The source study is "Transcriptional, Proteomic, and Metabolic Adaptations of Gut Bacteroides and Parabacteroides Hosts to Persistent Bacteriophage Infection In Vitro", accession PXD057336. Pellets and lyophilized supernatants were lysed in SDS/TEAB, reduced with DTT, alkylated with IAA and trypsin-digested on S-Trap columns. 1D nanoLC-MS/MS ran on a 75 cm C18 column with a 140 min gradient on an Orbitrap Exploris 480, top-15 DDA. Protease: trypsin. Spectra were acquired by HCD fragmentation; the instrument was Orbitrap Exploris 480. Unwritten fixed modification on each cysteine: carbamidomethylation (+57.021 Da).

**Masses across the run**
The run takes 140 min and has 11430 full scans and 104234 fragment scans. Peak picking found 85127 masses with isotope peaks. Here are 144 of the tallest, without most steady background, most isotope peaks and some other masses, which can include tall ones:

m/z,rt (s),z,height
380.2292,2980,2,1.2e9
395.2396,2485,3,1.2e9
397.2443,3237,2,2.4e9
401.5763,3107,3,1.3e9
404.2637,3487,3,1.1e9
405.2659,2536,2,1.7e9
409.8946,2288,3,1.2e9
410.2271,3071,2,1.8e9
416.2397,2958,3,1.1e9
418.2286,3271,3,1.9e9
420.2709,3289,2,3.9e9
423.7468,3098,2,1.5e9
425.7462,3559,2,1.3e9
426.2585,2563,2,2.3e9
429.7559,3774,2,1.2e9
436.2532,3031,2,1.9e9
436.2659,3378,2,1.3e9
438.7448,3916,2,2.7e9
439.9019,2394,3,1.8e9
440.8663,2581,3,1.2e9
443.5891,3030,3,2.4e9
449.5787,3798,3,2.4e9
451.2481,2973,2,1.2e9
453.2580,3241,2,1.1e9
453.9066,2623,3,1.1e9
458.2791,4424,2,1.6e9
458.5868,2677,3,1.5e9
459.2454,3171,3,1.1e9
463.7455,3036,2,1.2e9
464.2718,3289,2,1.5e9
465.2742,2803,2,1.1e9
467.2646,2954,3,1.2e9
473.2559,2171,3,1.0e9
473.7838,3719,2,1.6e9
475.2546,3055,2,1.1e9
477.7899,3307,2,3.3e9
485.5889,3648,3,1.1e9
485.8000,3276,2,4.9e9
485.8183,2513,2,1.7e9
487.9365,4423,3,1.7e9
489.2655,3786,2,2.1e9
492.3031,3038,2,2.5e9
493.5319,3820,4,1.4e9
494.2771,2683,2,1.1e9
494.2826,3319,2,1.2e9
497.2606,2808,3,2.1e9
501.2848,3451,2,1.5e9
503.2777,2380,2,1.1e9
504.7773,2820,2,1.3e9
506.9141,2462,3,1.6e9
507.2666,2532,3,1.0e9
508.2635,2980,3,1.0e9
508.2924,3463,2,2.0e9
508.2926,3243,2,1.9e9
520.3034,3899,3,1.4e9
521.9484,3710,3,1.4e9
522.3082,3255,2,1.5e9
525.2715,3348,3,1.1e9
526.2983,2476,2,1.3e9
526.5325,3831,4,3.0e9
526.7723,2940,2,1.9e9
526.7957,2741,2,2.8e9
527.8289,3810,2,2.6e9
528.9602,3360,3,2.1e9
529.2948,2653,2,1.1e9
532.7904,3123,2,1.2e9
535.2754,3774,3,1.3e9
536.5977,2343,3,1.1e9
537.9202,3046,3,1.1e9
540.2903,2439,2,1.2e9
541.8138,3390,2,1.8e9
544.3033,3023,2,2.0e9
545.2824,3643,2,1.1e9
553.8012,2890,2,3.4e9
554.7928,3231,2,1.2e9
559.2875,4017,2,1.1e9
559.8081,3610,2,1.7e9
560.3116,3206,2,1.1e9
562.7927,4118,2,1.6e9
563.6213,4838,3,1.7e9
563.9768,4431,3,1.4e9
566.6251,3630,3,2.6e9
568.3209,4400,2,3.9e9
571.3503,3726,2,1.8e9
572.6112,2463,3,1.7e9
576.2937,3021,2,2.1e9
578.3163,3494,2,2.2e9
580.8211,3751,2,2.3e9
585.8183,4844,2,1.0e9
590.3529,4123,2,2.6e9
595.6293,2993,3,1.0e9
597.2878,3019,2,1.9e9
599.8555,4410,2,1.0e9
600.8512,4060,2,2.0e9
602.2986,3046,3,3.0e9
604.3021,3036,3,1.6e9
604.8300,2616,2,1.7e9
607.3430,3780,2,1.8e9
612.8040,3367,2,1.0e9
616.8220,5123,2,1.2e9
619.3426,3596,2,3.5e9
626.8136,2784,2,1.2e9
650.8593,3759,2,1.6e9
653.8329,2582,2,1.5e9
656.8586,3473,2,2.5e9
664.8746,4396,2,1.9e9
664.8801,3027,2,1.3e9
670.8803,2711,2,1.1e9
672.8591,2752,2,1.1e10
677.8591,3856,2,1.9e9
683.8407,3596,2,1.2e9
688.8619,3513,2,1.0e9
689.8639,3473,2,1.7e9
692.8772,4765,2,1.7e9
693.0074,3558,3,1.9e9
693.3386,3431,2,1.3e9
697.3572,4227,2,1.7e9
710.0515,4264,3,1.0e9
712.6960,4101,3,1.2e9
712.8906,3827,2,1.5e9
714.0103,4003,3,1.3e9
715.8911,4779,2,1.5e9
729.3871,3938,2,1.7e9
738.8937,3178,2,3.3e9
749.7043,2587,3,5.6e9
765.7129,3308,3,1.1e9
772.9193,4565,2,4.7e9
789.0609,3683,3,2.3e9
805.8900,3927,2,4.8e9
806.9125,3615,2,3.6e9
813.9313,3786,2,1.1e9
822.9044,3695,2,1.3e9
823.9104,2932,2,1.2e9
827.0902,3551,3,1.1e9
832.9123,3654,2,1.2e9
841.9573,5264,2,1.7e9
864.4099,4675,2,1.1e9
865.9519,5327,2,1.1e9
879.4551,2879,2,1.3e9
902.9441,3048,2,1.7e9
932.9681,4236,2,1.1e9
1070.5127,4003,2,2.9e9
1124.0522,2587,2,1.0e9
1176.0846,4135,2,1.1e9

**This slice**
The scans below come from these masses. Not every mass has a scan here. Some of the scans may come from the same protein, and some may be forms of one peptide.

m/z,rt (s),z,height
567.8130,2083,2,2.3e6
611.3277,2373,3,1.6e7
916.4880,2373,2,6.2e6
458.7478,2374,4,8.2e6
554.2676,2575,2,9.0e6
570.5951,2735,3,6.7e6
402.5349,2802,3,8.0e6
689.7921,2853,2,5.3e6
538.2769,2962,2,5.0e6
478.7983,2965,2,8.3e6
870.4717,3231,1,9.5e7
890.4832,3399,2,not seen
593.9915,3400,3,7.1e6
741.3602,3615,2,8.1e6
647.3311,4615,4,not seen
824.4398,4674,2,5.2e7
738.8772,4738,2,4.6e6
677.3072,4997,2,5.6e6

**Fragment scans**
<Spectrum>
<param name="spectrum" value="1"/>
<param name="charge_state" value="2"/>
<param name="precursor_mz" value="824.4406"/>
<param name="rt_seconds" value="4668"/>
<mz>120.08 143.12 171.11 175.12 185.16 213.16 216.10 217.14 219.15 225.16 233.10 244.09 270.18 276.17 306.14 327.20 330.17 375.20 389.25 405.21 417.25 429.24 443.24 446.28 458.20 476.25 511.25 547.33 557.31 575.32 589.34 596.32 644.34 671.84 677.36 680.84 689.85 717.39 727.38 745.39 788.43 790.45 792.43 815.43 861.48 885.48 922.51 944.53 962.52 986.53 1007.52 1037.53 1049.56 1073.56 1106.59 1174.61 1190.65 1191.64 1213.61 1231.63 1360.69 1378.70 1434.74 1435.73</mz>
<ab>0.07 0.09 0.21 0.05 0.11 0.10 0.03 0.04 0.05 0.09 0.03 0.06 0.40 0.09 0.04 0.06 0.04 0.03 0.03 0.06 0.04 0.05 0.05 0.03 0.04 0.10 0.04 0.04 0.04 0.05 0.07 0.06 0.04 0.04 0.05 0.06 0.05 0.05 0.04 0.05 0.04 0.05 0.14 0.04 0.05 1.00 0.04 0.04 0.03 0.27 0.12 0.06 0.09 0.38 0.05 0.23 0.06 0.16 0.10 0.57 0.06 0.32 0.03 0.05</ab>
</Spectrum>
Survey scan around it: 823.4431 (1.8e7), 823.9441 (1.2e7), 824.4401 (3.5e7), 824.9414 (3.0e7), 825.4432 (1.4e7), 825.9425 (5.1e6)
Rank 1: GLVFGTSTPAQLAETR (prob. 0.99)
Peak labels:
immonium F: 120.08
a(2)+: 143.12
b(2)+: 171.11
y(1)+: 175.12
internal-LV-CO: 185.16
internal-LV: 213.16
b(3)+: 270.18
y(2)+: 276.17
internal-FGT: 306.14
a(4)+: 389.25
y(3)+: 405.21
b(4)+: 417.25
y(8)++: 443.24
y(4)+: 476.25
a(6)+: 547.33
b(6)-H2O+: 557.31
b(6)+: 575.32
y(5)+: 589.34
b(7)-H2O+: 644.34
y(13)-H2O++: 680.84
y(13)++: 689.85
y(6)+: 717.39
b(8)-H2O+: 745.39
y(7)+: 788.43
p-H2O++: 815.43
y(8)+: 885.48
y(9)+: 986.53
y(10)+: 1073.56
y(11)+: 1174.61
y(12)-H2O+: 1213.61
y(12)+: 1231.63
y(13)-H2O+: 1360.69
y(13)+: 1378.70

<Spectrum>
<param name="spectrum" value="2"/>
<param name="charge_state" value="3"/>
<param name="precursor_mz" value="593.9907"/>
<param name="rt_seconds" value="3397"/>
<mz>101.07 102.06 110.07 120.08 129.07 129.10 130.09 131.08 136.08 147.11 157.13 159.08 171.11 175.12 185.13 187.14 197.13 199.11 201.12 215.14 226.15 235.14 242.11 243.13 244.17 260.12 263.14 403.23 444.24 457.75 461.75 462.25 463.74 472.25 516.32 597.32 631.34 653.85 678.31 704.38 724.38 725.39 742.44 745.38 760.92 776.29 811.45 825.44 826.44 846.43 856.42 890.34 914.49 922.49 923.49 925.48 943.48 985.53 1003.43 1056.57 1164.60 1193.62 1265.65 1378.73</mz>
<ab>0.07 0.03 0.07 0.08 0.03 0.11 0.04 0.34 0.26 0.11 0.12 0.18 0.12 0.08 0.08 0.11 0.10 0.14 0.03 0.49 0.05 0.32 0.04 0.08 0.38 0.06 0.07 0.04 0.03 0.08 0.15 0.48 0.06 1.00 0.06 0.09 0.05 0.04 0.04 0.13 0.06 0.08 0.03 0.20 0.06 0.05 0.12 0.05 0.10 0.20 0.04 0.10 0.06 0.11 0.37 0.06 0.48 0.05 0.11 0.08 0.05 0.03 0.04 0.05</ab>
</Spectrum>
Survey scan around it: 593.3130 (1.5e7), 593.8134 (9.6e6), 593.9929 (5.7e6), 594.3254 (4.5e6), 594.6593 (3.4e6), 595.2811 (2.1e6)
Rank 1: SATITLHADQGTQVIPK (prob. 0.99)
Peak labels:
immonium Q: 101.07
immonium H: 110.07
y(1)-H2O+: 129.10
y(1)-NH3+: 130.09
a(2)+: 131.08
y(1)+: 147.11
b(2)+: 159.08
y(2)-H2O+: 226.15
b(3)-H2O+: 242.11
y(2)+: 244.17
b(3)+: 260.12
y(11)++: 597.32
y(13)++: 704.38
y(7)+: 742.44
y(14)++: 760.92
y(15)++: 811.45
y(9)+: 985.53
y(10)+: 1056.57
y(11)+: 1193.62

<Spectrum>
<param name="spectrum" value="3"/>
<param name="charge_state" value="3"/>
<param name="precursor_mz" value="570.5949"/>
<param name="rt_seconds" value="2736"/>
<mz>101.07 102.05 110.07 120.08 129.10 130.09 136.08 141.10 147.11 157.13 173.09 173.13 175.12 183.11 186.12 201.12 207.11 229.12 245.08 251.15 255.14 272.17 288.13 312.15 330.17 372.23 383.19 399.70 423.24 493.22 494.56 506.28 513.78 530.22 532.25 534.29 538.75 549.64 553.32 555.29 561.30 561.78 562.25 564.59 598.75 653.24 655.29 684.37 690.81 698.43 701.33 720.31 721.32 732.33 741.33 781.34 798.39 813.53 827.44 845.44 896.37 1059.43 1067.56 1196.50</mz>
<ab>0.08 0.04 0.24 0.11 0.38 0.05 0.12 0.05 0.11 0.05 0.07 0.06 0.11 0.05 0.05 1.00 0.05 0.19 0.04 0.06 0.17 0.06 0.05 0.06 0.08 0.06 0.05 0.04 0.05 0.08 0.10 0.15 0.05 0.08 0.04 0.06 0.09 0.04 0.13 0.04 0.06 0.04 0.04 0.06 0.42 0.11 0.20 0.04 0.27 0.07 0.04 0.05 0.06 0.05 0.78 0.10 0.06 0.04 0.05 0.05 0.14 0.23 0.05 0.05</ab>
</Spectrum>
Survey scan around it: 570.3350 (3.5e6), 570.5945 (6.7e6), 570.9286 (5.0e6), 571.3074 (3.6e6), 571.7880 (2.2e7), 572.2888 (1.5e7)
Rank 1: DLTALHYDKCTCGR (prob. 0.99)
Peak labels:
immonium H: 110.07
immonium Y: 136.08
internal-TA: 173.09
y(1)+: 175.12
a(2)+: 201.12
b(2)+: 229.12
internal-LH: 251.15
b(3)-H2O+: 312.15
b(3)+: 330.17
b(4)-H2O+: 383.19
internal-TALH: 423.24
y(4)+: 493.22
y(12)+++: 494.56
y(8)++: 530.22
y(13)+++: 532.25
p-H2O+++: 564.59
y(9)++: 598.75
y(5)+: 653.24
y(10)++: 655.29
y(11)++: 690.81
y(12)-H2O++: 732.33
y(12)++: 741.33
y(6)+: 781.34
y(7)+: 896.37
y(8)+: 1059.43
y(9)+: 1196.50

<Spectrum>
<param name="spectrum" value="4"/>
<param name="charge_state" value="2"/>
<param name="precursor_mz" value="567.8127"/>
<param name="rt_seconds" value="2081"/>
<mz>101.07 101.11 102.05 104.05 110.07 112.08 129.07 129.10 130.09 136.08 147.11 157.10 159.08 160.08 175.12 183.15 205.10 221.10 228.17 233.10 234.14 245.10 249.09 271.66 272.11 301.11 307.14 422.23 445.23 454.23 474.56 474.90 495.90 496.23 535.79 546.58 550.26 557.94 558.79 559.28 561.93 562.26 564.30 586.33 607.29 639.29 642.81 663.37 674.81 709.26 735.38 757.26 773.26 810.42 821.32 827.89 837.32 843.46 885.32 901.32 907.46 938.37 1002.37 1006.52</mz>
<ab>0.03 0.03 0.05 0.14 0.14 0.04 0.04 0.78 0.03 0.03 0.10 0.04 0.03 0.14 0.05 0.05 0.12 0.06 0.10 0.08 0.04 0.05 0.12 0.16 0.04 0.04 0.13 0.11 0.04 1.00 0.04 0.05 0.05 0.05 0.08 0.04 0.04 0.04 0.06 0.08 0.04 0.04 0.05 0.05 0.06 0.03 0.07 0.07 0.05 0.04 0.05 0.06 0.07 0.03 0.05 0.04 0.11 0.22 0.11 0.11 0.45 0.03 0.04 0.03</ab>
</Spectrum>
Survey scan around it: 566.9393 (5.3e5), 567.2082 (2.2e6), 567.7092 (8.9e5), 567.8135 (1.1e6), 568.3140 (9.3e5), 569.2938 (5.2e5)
Rank 1: KVPM(ox)VSATASK (prob. 0.99)
Peak labels:
a(1)+: 101.11
immonium M: 104.05
y(1)-H2O+: 129.10
y(1)-NH3+: 130.09
y(1)+: 147.11
b(2)+: 228.17
y(2)+: 234.14
y(9)-CH4SO++: 422.23
y(9)-H2O++: 445.23
y(9)++: 454.23
y(6)+: 564.30
y(7)+: 663.37
y(9)-CH4SO+: 843.46
y(9)+: 907.46
y(10)+: 1006.52

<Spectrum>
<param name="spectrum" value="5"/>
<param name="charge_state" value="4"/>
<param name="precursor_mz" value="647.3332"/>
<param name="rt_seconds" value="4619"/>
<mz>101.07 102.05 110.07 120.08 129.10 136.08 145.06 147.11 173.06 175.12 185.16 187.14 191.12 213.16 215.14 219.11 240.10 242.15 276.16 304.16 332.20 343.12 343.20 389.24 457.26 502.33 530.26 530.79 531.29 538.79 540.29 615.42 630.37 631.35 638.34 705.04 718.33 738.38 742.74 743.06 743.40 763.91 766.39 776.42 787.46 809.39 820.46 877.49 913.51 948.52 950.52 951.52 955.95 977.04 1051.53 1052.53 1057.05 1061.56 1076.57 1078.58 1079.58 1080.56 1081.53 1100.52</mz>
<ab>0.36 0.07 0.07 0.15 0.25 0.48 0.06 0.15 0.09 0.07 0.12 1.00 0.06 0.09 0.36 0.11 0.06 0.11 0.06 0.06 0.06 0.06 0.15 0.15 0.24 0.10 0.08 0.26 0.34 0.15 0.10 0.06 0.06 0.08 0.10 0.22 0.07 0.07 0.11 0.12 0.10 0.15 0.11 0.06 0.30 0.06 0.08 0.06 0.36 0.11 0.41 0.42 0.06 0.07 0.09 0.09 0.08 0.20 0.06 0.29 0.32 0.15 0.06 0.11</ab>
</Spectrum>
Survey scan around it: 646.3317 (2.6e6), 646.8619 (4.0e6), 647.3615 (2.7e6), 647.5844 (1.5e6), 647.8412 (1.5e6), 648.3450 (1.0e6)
Rank 1: N(deam)GSTICAELLGLKKPEGVSTPEER (prob. 0.90)
Peak labels:
immonium E: 102.05
a(2)+: 145.06
b(2)+: 173.06
y(1)+: 175.12
y(2)+: 304.16
b(4)-H2O+: 343.12
y(4)+: 530.26
y(19)+++: 705.04
y(6)+: 718.33
y(20)+++: 742.74
y(14)++: 763.91
y(21)+++: 776.42
y(15)++: 820.46
y(18)++: 977.04
y(19)++: 1057.05
y(10)+: 1100.52

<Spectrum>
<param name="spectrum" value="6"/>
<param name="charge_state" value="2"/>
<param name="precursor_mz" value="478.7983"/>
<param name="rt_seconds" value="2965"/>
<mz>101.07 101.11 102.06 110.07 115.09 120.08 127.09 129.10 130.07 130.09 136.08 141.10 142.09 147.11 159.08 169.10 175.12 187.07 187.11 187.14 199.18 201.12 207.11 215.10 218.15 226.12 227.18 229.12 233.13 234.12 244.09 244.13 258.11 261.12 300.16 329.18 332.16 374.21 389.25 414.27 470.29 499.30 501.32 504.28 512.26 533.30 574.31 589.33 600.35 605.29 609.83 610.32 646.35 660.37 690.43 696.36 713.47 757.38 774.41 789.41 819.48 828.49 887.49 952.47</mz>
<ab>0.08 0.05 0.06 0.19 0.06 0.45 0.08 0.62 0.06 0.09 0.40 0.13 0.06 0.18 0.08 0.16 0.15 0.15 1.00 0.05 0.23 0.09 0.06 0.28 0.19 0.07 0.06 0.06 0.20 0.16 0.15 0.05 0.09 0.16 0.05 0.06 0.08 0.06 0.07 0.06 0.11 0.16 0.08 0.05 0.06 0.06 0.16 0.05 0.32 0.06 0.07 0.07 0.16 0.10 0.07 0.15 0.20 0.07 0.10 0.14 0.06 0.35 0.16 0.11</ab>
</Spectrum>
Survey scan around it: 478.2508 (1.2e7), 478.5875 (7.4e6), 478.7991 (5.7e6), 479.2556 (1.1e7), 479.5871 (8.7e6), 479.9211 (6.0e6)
Rank 1: unknown

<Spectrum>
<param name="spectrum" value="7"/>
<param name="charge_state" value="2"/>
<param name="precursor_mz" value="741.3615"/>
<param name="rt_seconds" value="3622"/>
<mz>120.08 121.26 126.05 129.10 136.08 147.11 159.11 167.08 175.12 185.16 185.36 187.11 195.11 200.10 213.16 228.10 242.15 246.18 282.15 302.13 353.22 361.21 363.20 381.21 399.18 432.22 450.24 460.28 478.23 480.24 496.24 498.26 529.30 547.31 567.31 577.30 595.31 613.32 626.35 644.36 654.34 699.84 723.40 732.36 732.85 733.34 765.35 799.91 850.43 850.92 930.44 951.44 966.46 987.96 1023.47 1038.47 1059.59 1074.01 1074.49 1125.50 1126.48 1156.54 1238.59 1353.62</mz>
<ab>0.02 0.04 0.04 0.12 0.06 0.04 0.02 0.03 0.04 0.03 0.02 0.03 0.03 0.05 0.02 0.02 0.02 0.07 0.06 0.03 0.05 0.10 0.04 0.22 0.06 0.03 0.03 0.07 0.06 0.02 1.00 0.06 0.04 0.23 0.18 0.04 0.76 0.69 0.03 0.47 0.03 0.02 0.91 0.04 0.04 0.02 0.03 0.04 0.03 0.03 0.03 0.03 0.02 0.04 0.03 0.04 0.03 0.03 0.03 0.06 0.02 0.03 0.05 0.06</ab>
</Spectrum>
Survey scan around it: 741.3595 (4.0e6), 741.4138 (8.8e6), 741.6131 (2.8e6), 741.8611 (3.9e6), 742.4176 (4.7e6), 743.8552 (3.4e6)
Rank 1: KDLSSWTECLSR (prob. 0.90)
Peak labels:
y(1)+: 175.12
p-H2O++: 732.36
p-NH3++: 732.85
y(6)+: 765.35
y(7)+: 951.44
y(8)+: 1038.47
y(9)+: 1125.50
y(10)+: 1238.59
y(11)+: 1353.62

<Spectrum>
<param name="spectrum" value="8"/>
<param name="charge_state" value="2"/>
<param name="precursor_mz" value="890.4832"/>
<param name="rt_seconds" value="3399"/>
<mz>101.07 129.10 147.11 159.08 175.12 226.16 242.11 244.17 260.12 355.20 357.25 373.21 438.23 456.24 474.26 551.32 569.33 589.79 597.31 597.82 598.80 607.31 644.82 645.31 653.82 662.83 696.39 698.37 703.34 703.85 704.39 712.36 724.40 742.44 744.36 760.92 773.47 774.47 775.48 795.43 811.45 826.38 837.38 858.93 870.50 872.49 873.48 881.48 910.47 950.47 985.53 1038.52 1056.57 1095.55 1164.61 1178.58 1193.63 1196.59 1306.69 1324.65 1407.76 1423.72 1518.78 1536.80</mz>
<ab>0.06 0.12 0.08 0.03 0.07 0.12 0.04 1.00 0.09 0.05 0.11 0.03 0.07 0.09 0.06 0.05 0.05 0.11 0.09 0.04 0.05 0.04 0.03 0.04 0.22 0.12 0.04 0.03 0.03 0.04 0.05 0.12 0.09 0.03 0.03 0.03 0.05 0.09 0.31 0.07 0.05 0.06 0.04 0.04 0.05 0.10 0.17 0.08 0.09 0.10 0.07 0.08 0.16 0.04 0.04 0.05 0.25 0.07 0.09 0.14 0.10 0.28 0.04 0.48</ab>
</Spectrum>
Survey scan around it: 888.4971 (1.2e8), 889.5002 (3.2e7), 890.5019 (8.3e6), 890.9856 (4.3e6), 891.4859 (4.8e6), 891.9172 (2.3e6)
Same neutral mass as scan 2, in a different charge state and at about the same time. Recurring here: scan 2's y(7)+, y(9)+, y(10)+, y(11)+, y(11)++, y(13)++, y(14)++ and y(15)++.
Rank 1: SATITLHADQGTQVIPK (prob. 0.99)
Peak labels:
immonium Q: 101.07
y(1)-H2O+: 129.10
y(1)+: 147.11
b(2)+: 159.08
y(2)-H2O+: 226.16
b(3)-H2O+: 242.11
y(2)+: 244.17
b(3)+: 260.12
b(4)-H2O+: 355.20
y(3)+: 357.25
b(4)+: 373.21
b(5)-H2O+: 456.24
b(5)+: 474.26
b(6)-H2O+: 569.33
b(12)-H2O++: 589.79
y(11)++: 597.31
b(12)++: 598.80
b(13)-H2O++: 653.82
b(13)++: 662.83
b(14)-NH3++: 703.85
y(13)++: 704.39
b(14)++: 712.36
b(7)+: 724.40
y(7)+: 742.44
y(14)++: 760.92
b(8)+: 795.43
y(15)++: 811.45
y(8)+: 870.50
p-H2O++: 881.48
b(9)+: 910.47
y(9)+: 985.53
b(10)+: 1038.52
y(10)+: 1056.57
b(11)+: 1095.55
b(12)-H2O+: 1178.58
y(11)+: 1193.63
b(12)+: 1196.59
b(13)+: 1324.65
y(13)+: 1407.76
b(14)+: 1423.72
b(15)-H2O+: 1518.78
b(15)+: 1536.80

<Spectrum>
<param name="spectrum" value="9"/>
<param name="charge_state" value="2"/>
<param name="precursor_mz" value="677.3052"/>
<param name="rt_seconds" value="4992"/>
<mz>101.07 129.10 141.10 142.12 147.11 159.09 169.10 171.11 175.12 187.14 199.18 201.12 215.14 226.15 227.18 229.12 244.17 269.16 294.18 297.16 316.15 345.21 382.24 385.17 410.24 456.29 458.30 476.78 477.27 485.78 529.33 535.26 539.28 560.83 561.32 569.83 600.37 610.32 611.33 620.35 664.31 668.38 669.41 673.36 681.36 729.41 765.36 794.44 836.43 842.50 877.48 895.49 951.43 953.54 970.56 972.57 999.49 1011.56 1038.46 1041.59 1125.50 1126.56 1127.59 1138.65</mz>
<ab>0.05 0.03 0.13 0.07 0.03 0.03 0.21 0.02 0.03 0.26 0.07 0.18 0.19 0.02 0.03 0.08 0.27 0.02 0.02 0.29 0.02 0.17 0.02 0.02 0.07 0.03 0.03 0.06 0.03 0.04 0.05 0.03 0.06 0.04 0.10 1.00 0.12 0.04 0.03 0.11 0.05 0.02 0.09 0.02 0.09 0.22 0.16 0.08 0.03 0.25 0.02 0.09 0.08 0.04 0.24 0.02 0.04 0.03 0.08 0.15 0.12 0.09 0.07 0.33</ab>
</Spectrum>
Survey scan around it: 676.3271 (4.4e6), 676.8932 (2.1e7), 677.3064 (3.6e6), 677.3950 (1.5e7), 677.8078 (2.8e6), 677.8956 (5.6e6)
Compared with scan 7, the neutral mass is about 128.11 Da lighter. Shared peaks include that scan's y(1)+, y(6)+, y(7)+, y(8)+ and y(9)+.
Rank 1: DLSSWTECLSR (prob. 0.90)
Peak labels:
immonium W: 159.09
y(1)+: 175.12
a(2)+: 201.12
b(2)+: 229.12
b(3)+: 316.15
b(4)-H2O+: 385.17
y(4)+: 535.26
y(5)+: 664.31
y(6)+: 765.36
y(7)+: 951.43
y(8)+: 1038.46
y(9)+: 1125.50
Likely interfering peptide: ITPAQLEAAITPK [z=2] - y(1)+ 147.11, b(2)+ 215.14, y(2)+ 244.17, y(3)+ 345.21, y(4)+ 458.30, y(5)+ 529.33, y(6)+ 600.37, y(7)+ 729.41, y(8)+ 842.50, b(9)+ 895.49, y(9)+ 970.56, y(10)+ 1041.59, y(11)+ 1138.65

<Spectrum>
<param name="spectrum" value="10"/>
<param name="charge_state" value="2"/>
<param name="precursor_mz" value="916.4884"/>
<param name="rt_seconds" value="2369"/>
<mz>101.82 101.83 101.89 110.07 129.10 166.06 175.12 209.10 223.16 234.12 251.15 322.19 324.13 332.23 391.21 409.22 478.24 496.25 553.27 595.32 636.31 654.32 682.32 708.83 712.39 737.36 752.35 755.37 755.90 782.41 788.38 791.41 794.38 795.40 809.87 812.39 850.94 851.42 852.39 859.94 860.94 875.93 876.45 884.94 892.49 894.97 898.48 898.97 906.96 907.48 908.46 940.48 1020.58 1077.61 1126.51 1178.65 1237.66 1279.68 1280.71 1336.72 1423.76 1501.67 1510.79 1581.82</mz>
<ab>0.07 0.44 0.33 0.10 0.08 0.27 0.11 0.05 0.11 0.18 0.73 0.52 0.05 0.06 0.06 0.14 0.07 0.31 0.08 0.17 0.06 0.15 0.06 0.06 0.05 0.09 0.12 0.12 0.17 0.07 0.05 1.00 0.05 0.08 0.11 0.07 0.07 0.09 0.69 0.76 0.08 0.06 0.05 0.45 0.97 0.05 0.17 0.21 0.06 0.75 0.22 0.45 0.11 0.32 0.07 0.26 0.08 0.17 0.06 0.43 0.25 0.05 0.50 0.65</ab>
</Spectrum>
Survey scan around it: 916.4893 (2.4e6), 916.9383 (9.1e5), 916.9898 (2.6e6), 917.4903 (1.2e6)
Rank 1: IHASSGTTGKPTVVGYTR (prob. 0.99)
Peak labels:
immonium H: 110.07
y(1)+: 175.12
internal-HA: 209.10
a(2)+: 223.16
b(2)+: 251.15
b(3)+: 322.19
b(4)-H2O+: 391.21
b(4)+: 409.22
b(5)-H2O+: 478.24
b(5)+: 496.25
b(6)+: 553.27
y(5)+: 595.32
b(7)-H2O+: 636.31
b(7)+: 654.32
y(14)++: 712.39
b(8)-H2O+: 737.36
b(8)+: 755.37
y(15)++: 755.90
y(16)-H2O++: 782.41
y(16)++: 791.41
b(9)-H2O+: 794.38
b(9)+: 812.39
y(17)-H2O++: 850.94
y(17)++: 859.94
y(8)+: 892.49
p-H2O++: 907.48
b(10)+: 940.48
y(9)+: 1020.58
y(10)+: 1077.61
y(11)+: 1178.65
b(13)+: 1237.66
b(14)+: 1336.72
y(14)+: 1423.76
y(15)+: 1510.79
y(16)+: 1581.82

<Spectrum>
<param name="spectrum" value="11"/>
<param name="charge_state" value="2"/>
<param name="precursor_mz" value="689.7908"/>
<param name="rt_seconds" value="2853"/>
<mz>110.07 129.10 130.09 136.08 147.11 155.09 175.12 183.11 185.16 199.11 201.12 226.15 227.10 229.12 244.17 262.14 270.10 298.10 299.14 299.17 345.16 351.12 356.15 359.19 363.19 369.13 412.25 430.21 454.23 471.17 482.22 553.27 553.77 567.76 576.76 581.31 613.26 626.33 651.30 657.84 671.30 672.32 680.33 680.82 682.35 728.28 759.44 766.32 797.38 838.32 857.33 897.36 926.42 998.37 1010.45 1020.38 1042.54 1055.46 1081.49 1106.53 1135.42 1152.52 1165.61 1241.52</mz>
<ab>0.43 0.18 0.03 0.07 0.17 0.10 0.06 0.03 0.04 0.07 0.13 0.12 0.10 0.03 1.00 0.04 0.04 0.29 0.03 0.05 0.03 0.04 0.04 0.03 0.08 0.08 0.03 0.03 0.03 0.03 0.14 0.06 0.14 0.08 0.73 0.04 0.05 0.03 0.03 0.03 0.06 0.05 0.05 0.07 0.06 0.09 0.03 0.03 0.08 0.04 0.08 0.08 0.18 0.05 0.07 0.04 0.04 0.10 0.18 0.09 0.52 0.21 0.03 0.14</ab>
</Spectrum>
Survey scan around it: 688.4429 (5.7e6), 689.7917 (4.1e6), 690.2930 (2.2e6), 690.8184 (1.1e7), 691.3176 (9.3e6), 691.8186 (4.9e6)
Rank 1: HCAIMDEYDPK (prob. 0.99)
Peak labels:
immonium H: 110.07
y(1)-H2O+: 129.10
y(1)-NH3+: 130.09
immonium Y: 136.08
y(1)+: 147.11
y(2)-H2O+: 226.15
y(2)+: 244.17
a(2)+: 270.10
b(2)+: 298.10
internal-CAI: 345.16
b(3)-H2O+: 351.12
y(3)+: 359.19
b(3)+: 369.13
a(4)+: 454.23
b(4)+: 482.22
b(5)+: 613.26
y(5)+: 651.30
b(6)+: 728.28
y(6)+: 766.32
b(7)+: 857.33
y(7)+: 897.36
y(8)+: 1010.45
b(8)+: 1020.38
y(9)+: 1081.49
b(9)+: 1135.42
y(10)+: 1241.52

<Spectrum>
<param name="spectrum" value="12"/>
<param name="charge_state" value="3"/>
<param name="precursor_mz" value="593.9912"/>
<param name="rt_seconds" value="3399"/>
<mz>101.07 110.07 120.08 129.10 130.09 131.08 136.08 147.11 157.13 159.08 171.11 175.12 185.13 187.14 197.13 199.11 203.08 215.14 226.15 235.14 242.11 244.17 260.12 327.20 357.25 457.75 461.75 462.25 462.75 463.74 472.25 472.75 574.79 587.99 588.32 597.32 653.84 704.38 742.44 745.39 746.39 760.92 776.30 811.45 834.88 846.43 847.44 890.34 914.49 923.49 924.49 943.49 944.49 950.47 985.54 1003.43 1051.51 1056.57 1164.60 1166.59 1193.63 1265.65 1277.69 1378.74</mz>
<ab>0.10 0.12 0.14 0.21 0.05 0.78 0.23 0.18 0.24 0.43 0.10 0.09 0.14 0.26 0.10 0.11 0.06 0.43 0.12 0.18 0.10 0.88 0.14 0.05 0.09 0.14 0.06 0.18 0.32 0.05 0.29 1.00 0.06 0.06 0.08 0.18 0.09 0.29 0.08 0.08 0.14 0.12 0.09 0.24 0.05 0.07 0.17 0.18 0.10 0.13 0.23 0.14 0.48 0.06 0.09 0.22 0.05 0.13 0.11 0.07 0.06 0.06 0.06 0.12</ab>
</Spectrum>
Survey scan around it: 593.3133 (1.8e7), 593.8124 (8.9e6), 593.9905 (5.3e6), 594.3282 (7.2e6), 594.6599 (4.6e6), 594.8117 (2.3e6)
Same neutral mass as scan 8, in a different charge state and at about the same time. The peaks in common include that scan's y(7)+, y(9)+, y(10)+, y(11)+, y(11)++, y(13)++, y(14)++ and y(15)++.
Rank 1: SATITLHADQGTQVIPK (prob. 0.99)
Peak labels:
immonium Q: 101.07
immonium H: 110.07
y(1)-H2O+: 129.10
y(1)-NH3+: 130.09
a(2)+: 131.08
y(1)+: 147.11
b(2)+: 159.08
y(2)-H2O+: 226.15
b(3)-H2O+: 242.11
y(2)+: 244.17
b(3)+: 260.12
y(3)+: 357.25
p-H2O+++: 587.99
p-NH3+++: 588.32
y(11)++: 597.32
y(13)++: 704.38
y(7)+: 742.44
y(14)++: 760.92
y(15)++: 811.45
y(9)+: 985.54
y(10)+: 1056.57
y(11)+: 1193.63

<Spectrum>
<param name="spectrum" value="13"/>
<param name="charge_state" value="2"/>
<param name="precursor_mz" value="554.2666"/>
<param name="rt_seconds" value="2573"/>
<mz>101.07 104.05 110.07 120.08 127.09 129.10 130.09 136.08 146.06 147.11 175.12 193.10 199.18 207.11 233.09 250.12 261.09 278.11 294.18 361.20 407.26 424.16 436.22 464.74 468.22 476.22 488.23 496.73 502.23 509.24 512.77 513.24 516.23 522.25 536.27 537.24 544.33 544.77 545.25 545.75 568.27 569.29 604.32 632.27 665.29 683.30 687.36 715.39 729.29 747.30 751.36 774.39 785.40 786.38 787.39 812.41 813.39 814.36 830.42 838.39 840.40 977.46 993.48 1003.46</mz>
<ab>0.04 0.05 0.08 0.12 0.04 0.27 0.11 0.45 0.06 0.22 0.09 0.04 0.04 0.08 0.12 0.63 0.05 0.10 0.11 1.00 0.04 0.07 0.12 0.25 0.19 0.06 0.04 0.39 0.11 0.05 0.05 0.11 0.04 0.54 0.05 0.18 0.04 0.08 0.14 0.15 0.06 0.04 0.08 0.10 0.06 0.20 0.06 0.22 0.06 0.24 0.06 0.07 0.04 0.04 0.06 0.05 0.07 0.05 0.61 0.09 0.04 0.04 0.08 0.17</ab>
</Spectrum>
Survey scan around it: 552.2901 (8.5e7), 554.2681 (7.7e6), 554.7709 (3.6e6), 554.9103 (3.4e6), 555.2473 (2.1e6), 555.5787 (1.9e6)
Rank 1: NYDGNHLFK (prob. 0.99)
Peak labels:
immonium H: 110.07
immonium F: 120.08
y(1)-H2O+: 129.10
y(1)-NH3+: 130.09
immonium Y: 136.08
y(1)+: 147.11
a(2)+: 250.12
b(2)-NH3+: 261.09
b(2)+: 278.11
y(2)+: 294.18
y(3)+: 407.26
internal-DGNH: 424.16
y(8)-H2O++: 488.23
p-NH3++: 545.75
y(6)+: 715.39
y(7)-H2O+: 812.41
y(7)-NH3+: 813.39
b(7)+: 814.36
y(7)+: 830.42
y(8)+: 993.48

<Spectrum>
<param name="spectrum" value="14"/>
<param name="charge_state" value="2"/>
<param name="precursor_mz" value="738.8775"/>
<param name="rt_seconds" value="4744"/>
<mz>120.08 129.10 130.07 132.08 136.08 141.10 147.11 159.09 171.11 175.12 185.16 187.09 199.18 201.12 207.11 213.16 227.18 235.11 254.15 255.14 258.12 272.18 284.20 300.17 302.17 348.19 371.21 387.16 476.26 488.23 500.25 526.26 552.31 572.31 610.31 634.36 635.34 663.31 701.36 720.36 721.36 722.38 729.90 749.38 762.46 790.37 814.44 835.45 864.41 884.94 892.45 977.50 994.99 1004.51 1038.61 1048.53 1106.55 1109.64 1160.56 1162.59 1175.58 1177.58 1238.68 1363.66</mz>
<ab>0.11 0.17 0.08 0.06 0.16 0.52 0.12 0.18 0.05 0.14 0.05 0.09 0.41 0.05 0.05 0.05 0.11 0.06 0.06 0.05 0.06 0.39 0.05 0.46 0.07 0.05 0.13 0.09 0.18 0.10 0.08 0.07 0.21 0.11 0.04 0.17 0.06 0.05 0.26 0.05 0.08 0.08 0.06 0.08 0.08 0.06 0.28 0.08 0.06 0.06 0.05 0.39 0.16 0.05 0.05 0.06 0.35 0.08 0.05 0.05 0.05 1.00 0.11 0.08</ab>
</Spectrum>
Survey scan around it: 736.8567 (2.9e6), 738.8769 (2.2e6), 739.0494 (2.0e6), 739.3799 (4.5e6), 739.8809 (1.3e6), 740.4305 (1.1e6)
Rank 1: IWAEYLENRPSV (prob. 0.99)
Peak labels:
immonium Y: 136.08
immonium W: 159.09
a(2)+: 272.18
b(2)+: 300.17
y(3)+: 302.17
b(3)+: 371.21
internal-WAE: 387.16
b(4)+: 500.25
y(5)+: 572.31
b(5)+: 663.31
y(6)+: 701.36
y(7)+: 814.44
y(8)+: 977.50
y(9)+: 1106.55
y(10)-NH3+: 1160.56
b(9)+: 1175.58
y(10)+: 1177.58
y(11)+: 1363.66

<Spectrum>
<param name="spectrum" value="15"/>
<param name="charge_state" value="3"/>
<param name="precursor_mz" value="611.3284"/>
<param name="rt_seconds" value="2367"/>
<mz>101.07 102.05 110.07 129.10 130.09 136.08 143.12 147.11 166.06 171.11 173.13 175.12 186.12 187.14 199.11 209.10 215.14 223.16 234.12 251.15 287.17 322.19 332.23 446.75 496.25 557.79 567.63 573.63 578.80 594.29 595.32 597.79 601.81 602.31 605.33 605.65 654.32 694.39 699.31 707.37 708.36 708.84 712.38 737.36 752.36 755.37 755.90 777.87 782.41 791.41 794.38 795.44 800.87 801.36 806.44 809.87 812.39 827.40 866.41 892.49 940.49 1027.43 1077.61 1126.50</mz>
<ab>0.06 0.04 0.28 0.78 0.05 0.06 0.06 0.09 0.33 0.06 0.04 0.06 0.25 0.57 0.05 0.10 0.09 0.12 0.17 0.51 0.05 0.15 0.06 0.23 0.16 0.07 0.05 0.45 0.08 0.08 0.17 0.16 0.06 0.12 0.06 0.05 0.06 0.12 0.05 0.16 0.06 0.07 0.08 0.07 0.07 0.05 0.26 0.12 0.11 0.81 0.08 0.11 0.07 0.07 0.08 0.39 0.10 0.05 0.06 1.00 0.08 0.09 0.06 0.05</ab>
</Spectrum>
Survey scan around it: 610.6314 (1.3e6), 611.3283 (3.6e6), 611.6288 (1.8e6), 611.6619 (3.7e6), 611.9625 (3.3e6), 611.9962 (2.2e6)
The same neutral mass as scan 10, at another charge and at about the same time. Shared peaks include that scan's b(10)+, y(1)+, y(5)+, y(8)+, y(10)+, y(14)++, y(15)++ and y(16)++.
Rank 1: IHASSGTTGKPTVVGYTR (prob. 0.99)
Peak labels:
immonium H: 110.07
immonium Y: 136.08
internal-PT-CO: 171.11
y(1)+: 175.12
internal-GK: 186.12
internal-PT: 199.11
internal-HA: 209.10
a(2)+: 223.16
b(2)+: 251.15
internal-TGK: 287.17
b(3)+: 322.19
y(8)++: 446.75
b(5)+: 496.25
y(17)+++: 573.63
y(5)+: 595.32
p-H2O+++: 605.33
p-NH3+++: 605.65
b(7)+: 654.32
y(6)+: 694.39
y(14)++: 712.38
b(8)-H2O+: 737.36
b(8)+: 755.37
y(15)++: 755.90
y(16)-H2O++: 782.41
y(16)++: 791.41
b(9)-H2O+: 794.38
y(7)+: 795.44
b(9)+: 812.39
y(8)+: 892.49
b(10)+: 940.49
y(10)+: 1077.61
Likely interfering peptide: TIDSHQDTEVLM(ox)DGKK [z=3] - y(1)+ 147.11, b(2)+ 215.14, y(3)+ 332.23, y(5)+ 594.29, y(7)+ 806.44, b(9)+ 1027.43, b(10)+ 1126.50

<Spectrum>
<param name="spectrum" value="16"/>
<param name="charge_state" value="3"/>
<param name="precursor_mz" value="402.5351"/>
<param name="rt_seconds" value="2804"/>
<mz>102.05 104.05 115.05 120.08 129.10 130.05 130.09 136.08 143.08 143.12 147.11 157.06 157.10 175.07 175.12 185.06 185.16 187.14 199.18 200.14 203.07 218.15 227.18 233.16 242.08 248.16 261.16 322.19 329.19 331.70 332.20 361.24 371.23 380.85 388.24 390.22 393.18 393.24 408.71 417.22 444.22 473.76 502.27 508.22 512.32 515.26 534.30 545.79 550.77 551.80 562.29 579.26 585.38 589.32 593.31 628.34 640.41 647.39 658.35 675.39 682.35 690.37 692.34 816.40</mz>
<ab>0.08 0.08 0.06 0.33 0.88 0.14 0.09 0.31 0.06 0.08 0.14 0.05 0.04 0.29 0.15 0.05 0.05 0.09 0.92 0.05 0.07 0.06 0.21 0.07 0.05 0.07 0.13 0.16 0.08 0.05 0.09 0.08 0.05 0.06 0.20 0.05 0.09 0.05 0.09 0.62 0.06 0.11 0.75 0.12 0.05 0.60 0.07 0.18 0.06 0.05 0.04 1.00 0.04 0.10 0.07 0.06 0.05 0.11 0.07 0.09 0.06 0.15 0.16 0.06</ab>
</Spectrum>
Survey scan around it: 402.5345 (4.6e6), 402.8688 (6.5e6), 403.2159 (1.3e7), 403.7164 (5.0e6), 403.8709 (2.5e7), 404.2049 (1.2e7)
Rank 1: DSGLPREEFR (prob. 0.99)
Peak labels:
immonium E: 102.05
immonium F: 120.08
a(2)+: 175.07
y(1)+: 175.12
b(2)-H2O+: 185.06
b(2)+: 203.07
b(3)-H2O+: 242.08
y(2)+: 322.19
y(6)-NH3++: 408.71
y(6)++: 417.22
y(7)++: 473.76
y(8)++: 502.27
y(9)++: 545.79
y(6)-NH3+: 816.40

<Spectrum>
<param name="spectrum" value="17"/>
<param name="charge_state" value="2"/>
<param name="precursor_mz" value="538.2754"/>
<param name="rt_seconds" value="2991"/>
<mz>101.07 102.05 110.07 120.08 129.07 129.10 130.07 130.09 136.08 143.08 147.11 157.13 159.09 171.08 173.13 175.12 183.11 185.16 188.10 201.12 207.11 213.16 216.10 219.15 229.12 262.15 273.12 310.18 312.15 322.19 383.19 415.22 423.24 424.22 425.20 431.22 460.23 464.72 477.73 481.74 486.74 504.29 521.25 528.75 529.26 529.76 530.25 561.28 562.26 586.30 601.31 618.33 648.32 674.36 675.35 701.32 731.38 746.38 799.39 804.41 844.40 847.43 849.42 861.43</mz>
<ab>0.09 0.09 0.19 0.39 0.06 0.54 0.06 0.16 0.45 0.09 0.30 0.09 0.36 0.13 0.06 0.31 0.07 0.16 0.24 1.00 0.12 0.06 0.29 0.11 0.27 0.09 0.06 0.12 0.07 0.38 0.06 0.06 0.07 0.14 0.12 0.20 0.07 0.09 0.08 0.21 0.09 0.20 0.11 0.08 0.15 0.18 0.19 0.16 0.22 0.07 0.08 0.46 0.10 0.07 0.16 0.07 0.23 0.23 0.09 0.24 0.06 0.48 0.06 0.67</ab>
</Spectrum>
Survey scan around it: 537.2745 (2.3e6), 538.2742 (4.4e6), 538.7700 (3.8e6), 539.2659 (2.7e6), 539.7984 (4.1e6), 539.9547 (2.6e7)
Relative to scan 3, this peptide measures about 634.23 Da lighter. Shared peaks include scan 3's b(2)+. Shifted by that mass, divided by the ion's charge: that scan's y(6)+ to 147.11 (y(1)+ here), y(8)+ to 425.20 (y(3)+ here), y(9)+ to 562.26 (y(4)+ here), y(12)++ to 424.22 (y(7)++ here).
Rank 1: DLTALHYDK (prob. 0.99)
Peak labels:
immonium H: 110.07
y(1)-H2O+: 129.10
y(1)-NH3+: 130.09
immonium Y: 136.08
y(1)+: 147.11
a(2)+: 201.12
b(2)+: 229.12
y(4)-NH3++: 273.12
b(3)-H2O+: 312.15
internal-ALH: 322.19
b(4)-H2O+: 383.19
y(7)-H2O++: 415.22
internal-TALH: 423.24
y(7)++: 424.22
y(3)+: 425.20
p-NH3++: 529.76
y(4)+: 562.26
y(5)+: 675.35
y(6)+: 746.38
y(7)+: 847.43

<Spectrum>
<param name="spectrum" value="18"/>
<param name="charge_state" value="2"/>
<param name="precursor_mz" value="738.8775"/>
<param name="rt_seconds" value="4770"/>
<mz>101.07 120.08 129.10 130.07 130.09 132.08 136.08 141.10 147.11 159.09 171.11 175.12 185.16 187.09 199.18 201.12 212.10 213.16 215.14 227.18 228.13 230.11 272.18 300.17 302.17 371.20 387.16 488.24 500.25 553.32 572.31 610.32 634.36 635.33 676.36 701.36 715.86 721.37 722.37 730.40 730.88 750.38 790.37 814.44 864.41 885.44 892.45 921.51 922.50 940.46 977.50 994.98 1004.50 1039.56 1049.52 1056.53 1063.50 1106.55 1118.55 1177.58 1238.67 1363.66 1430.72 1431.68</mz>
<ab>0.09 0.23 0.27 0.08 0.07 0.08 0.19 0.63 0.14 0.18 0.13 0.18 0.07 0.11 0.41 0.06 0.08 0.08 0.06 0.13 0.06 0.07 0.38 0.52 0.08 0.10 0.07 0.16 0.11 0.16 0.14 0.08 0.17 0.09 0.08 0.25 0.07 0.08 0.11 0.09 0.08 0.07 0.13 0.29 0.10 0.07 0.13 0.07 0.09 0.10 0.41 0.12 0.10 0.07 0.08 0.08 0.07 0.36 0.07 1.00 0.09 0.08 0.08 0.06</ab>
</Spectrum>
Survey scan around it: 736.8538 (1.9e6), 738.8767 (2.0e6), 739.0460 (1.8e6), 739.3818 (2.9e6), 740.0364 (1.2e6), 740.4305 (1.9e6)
The same precursor as scan 14 and at about the same time. The peaks in common include scan 14's y(3)+, y(5)+, y(6)+, y(7)+, y(8)+, y(9)+, y(10)+ and y(11)+.
Rank 1: IWAEYLENRPSV (prob. 0.99)
Peak labels:
immonium Y: 136.08
immonium W: 159.09
a(2)+: 272.18
b(2)+: 300.17
y(3)+: 302.17
b(3)+: 371.20
b(4)+: 500.25
y(5)+: 572.31
y(6)+: 701.36
y(7)+: 814.44
y(8)+: 977.50
y(9)+: 1106.55
y(10)+: 1177.58
y(11)+: 1363.66

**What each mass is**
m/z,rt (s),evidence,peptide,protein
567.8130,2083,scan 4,KVPM(ox)VSATASK,non-reducing end alpha-L-arabinofuranosidase (A0A412Y9L5)
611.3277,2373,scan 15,IHASSGTTGKPTVVGYTR,Phenylacetate-coenzyme A ligase (A0AB37MF52)
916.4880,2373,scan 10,IHASSGTTGKPTVVGYTR,Phenylacetate-coenzyme A ligase (A0AB37MF52)
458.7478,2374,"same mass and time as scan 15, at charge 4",IHASSGTTGKPTVVGYTR,Phenylacetate-coenzyme A ligase (A0AB37MF52)
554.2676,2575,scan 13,NYDGNHLFK,non-reducing end alpha-L-arabinofuranosidase (A0A412Y9L5)
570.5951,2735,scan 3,DLTALHYDKCTCGR,Phenylacetate-coenzyme A ligase (A0AB37MF52)
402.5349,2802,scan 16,DSGLPREEFR,Phenylacetate-coenzyme A ligase (A0AB37MF52)
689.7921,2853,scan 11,HCAIMDEYDPK,non-reducing end alpha-L-arabinofuranosidase (A0A412Y9L5)
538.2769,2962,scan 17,DLTALHYDK,Phenylacetate-coenzyme A ligase (A0AB37MF52)
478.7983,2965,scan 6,unassigned,-
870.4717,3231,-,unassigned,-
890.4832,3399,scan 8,SATITLHADQGTQVIPK,non-reducing end alpha-L-arabinofuranosidase (A0A412Y9L5)
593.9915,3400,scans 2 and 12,SATITLHADQGTQVIPK,non-reducing end alpha-L-arabinofuranosidase (A0A412Y9L5)
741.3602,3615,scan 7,KDLSSWTECLSR,Phenylacetate-coenzyme A ligase (A0AB37MF52)
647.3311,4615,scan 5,N(deam)GSTICAELLGLKKPEGVSTPEER,C_GCAxxG_C_C family protein (A0A3E4IL39)
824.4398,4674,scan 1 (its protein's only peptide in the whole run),GLVFGTSTPAQLAETR,Na+/glucose cotransporter (A0A412Y985) (rests on one peptide)
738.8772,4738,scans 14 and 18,IWAEYLENRPSV,C_GCAxxG_C_C family protein (A0A3E4IL39)
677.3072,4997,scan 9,DLSSWTECLSR,Phenylacetate-coenzyme A ligase (A0AB37MF52)

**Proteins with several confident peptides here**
- Scans 2, 4, 8, 11, 12 and 13: 4 peptides of non-reducing end alpha-L-arabinofuranosidase (DWW10_11290, A0A412Y9L5, Bacteroides intestinalis). These scans cover residues 23-39, 221-229, 298-308 and 419-429 of its 514 residues.
- Scans 3, 7, 9, 10, 15, 16 and 17: 6 peptides of Phenylacetate-coenzyme A ligase (DWZ32_08155, A0AB37MF52, Bacteroides intestinalis). These scans cover residues 87-116, 194-203 and 301-314 of its 432 residues.
- Scans 5, 14 and 18: 2 peptides of C_GCAxxG_C_C family protein (DW712_20685, A0A3E4IL39, Bacteroides intestinalis). These scans cover residues 99-122 and 142-153 of its 153 residues.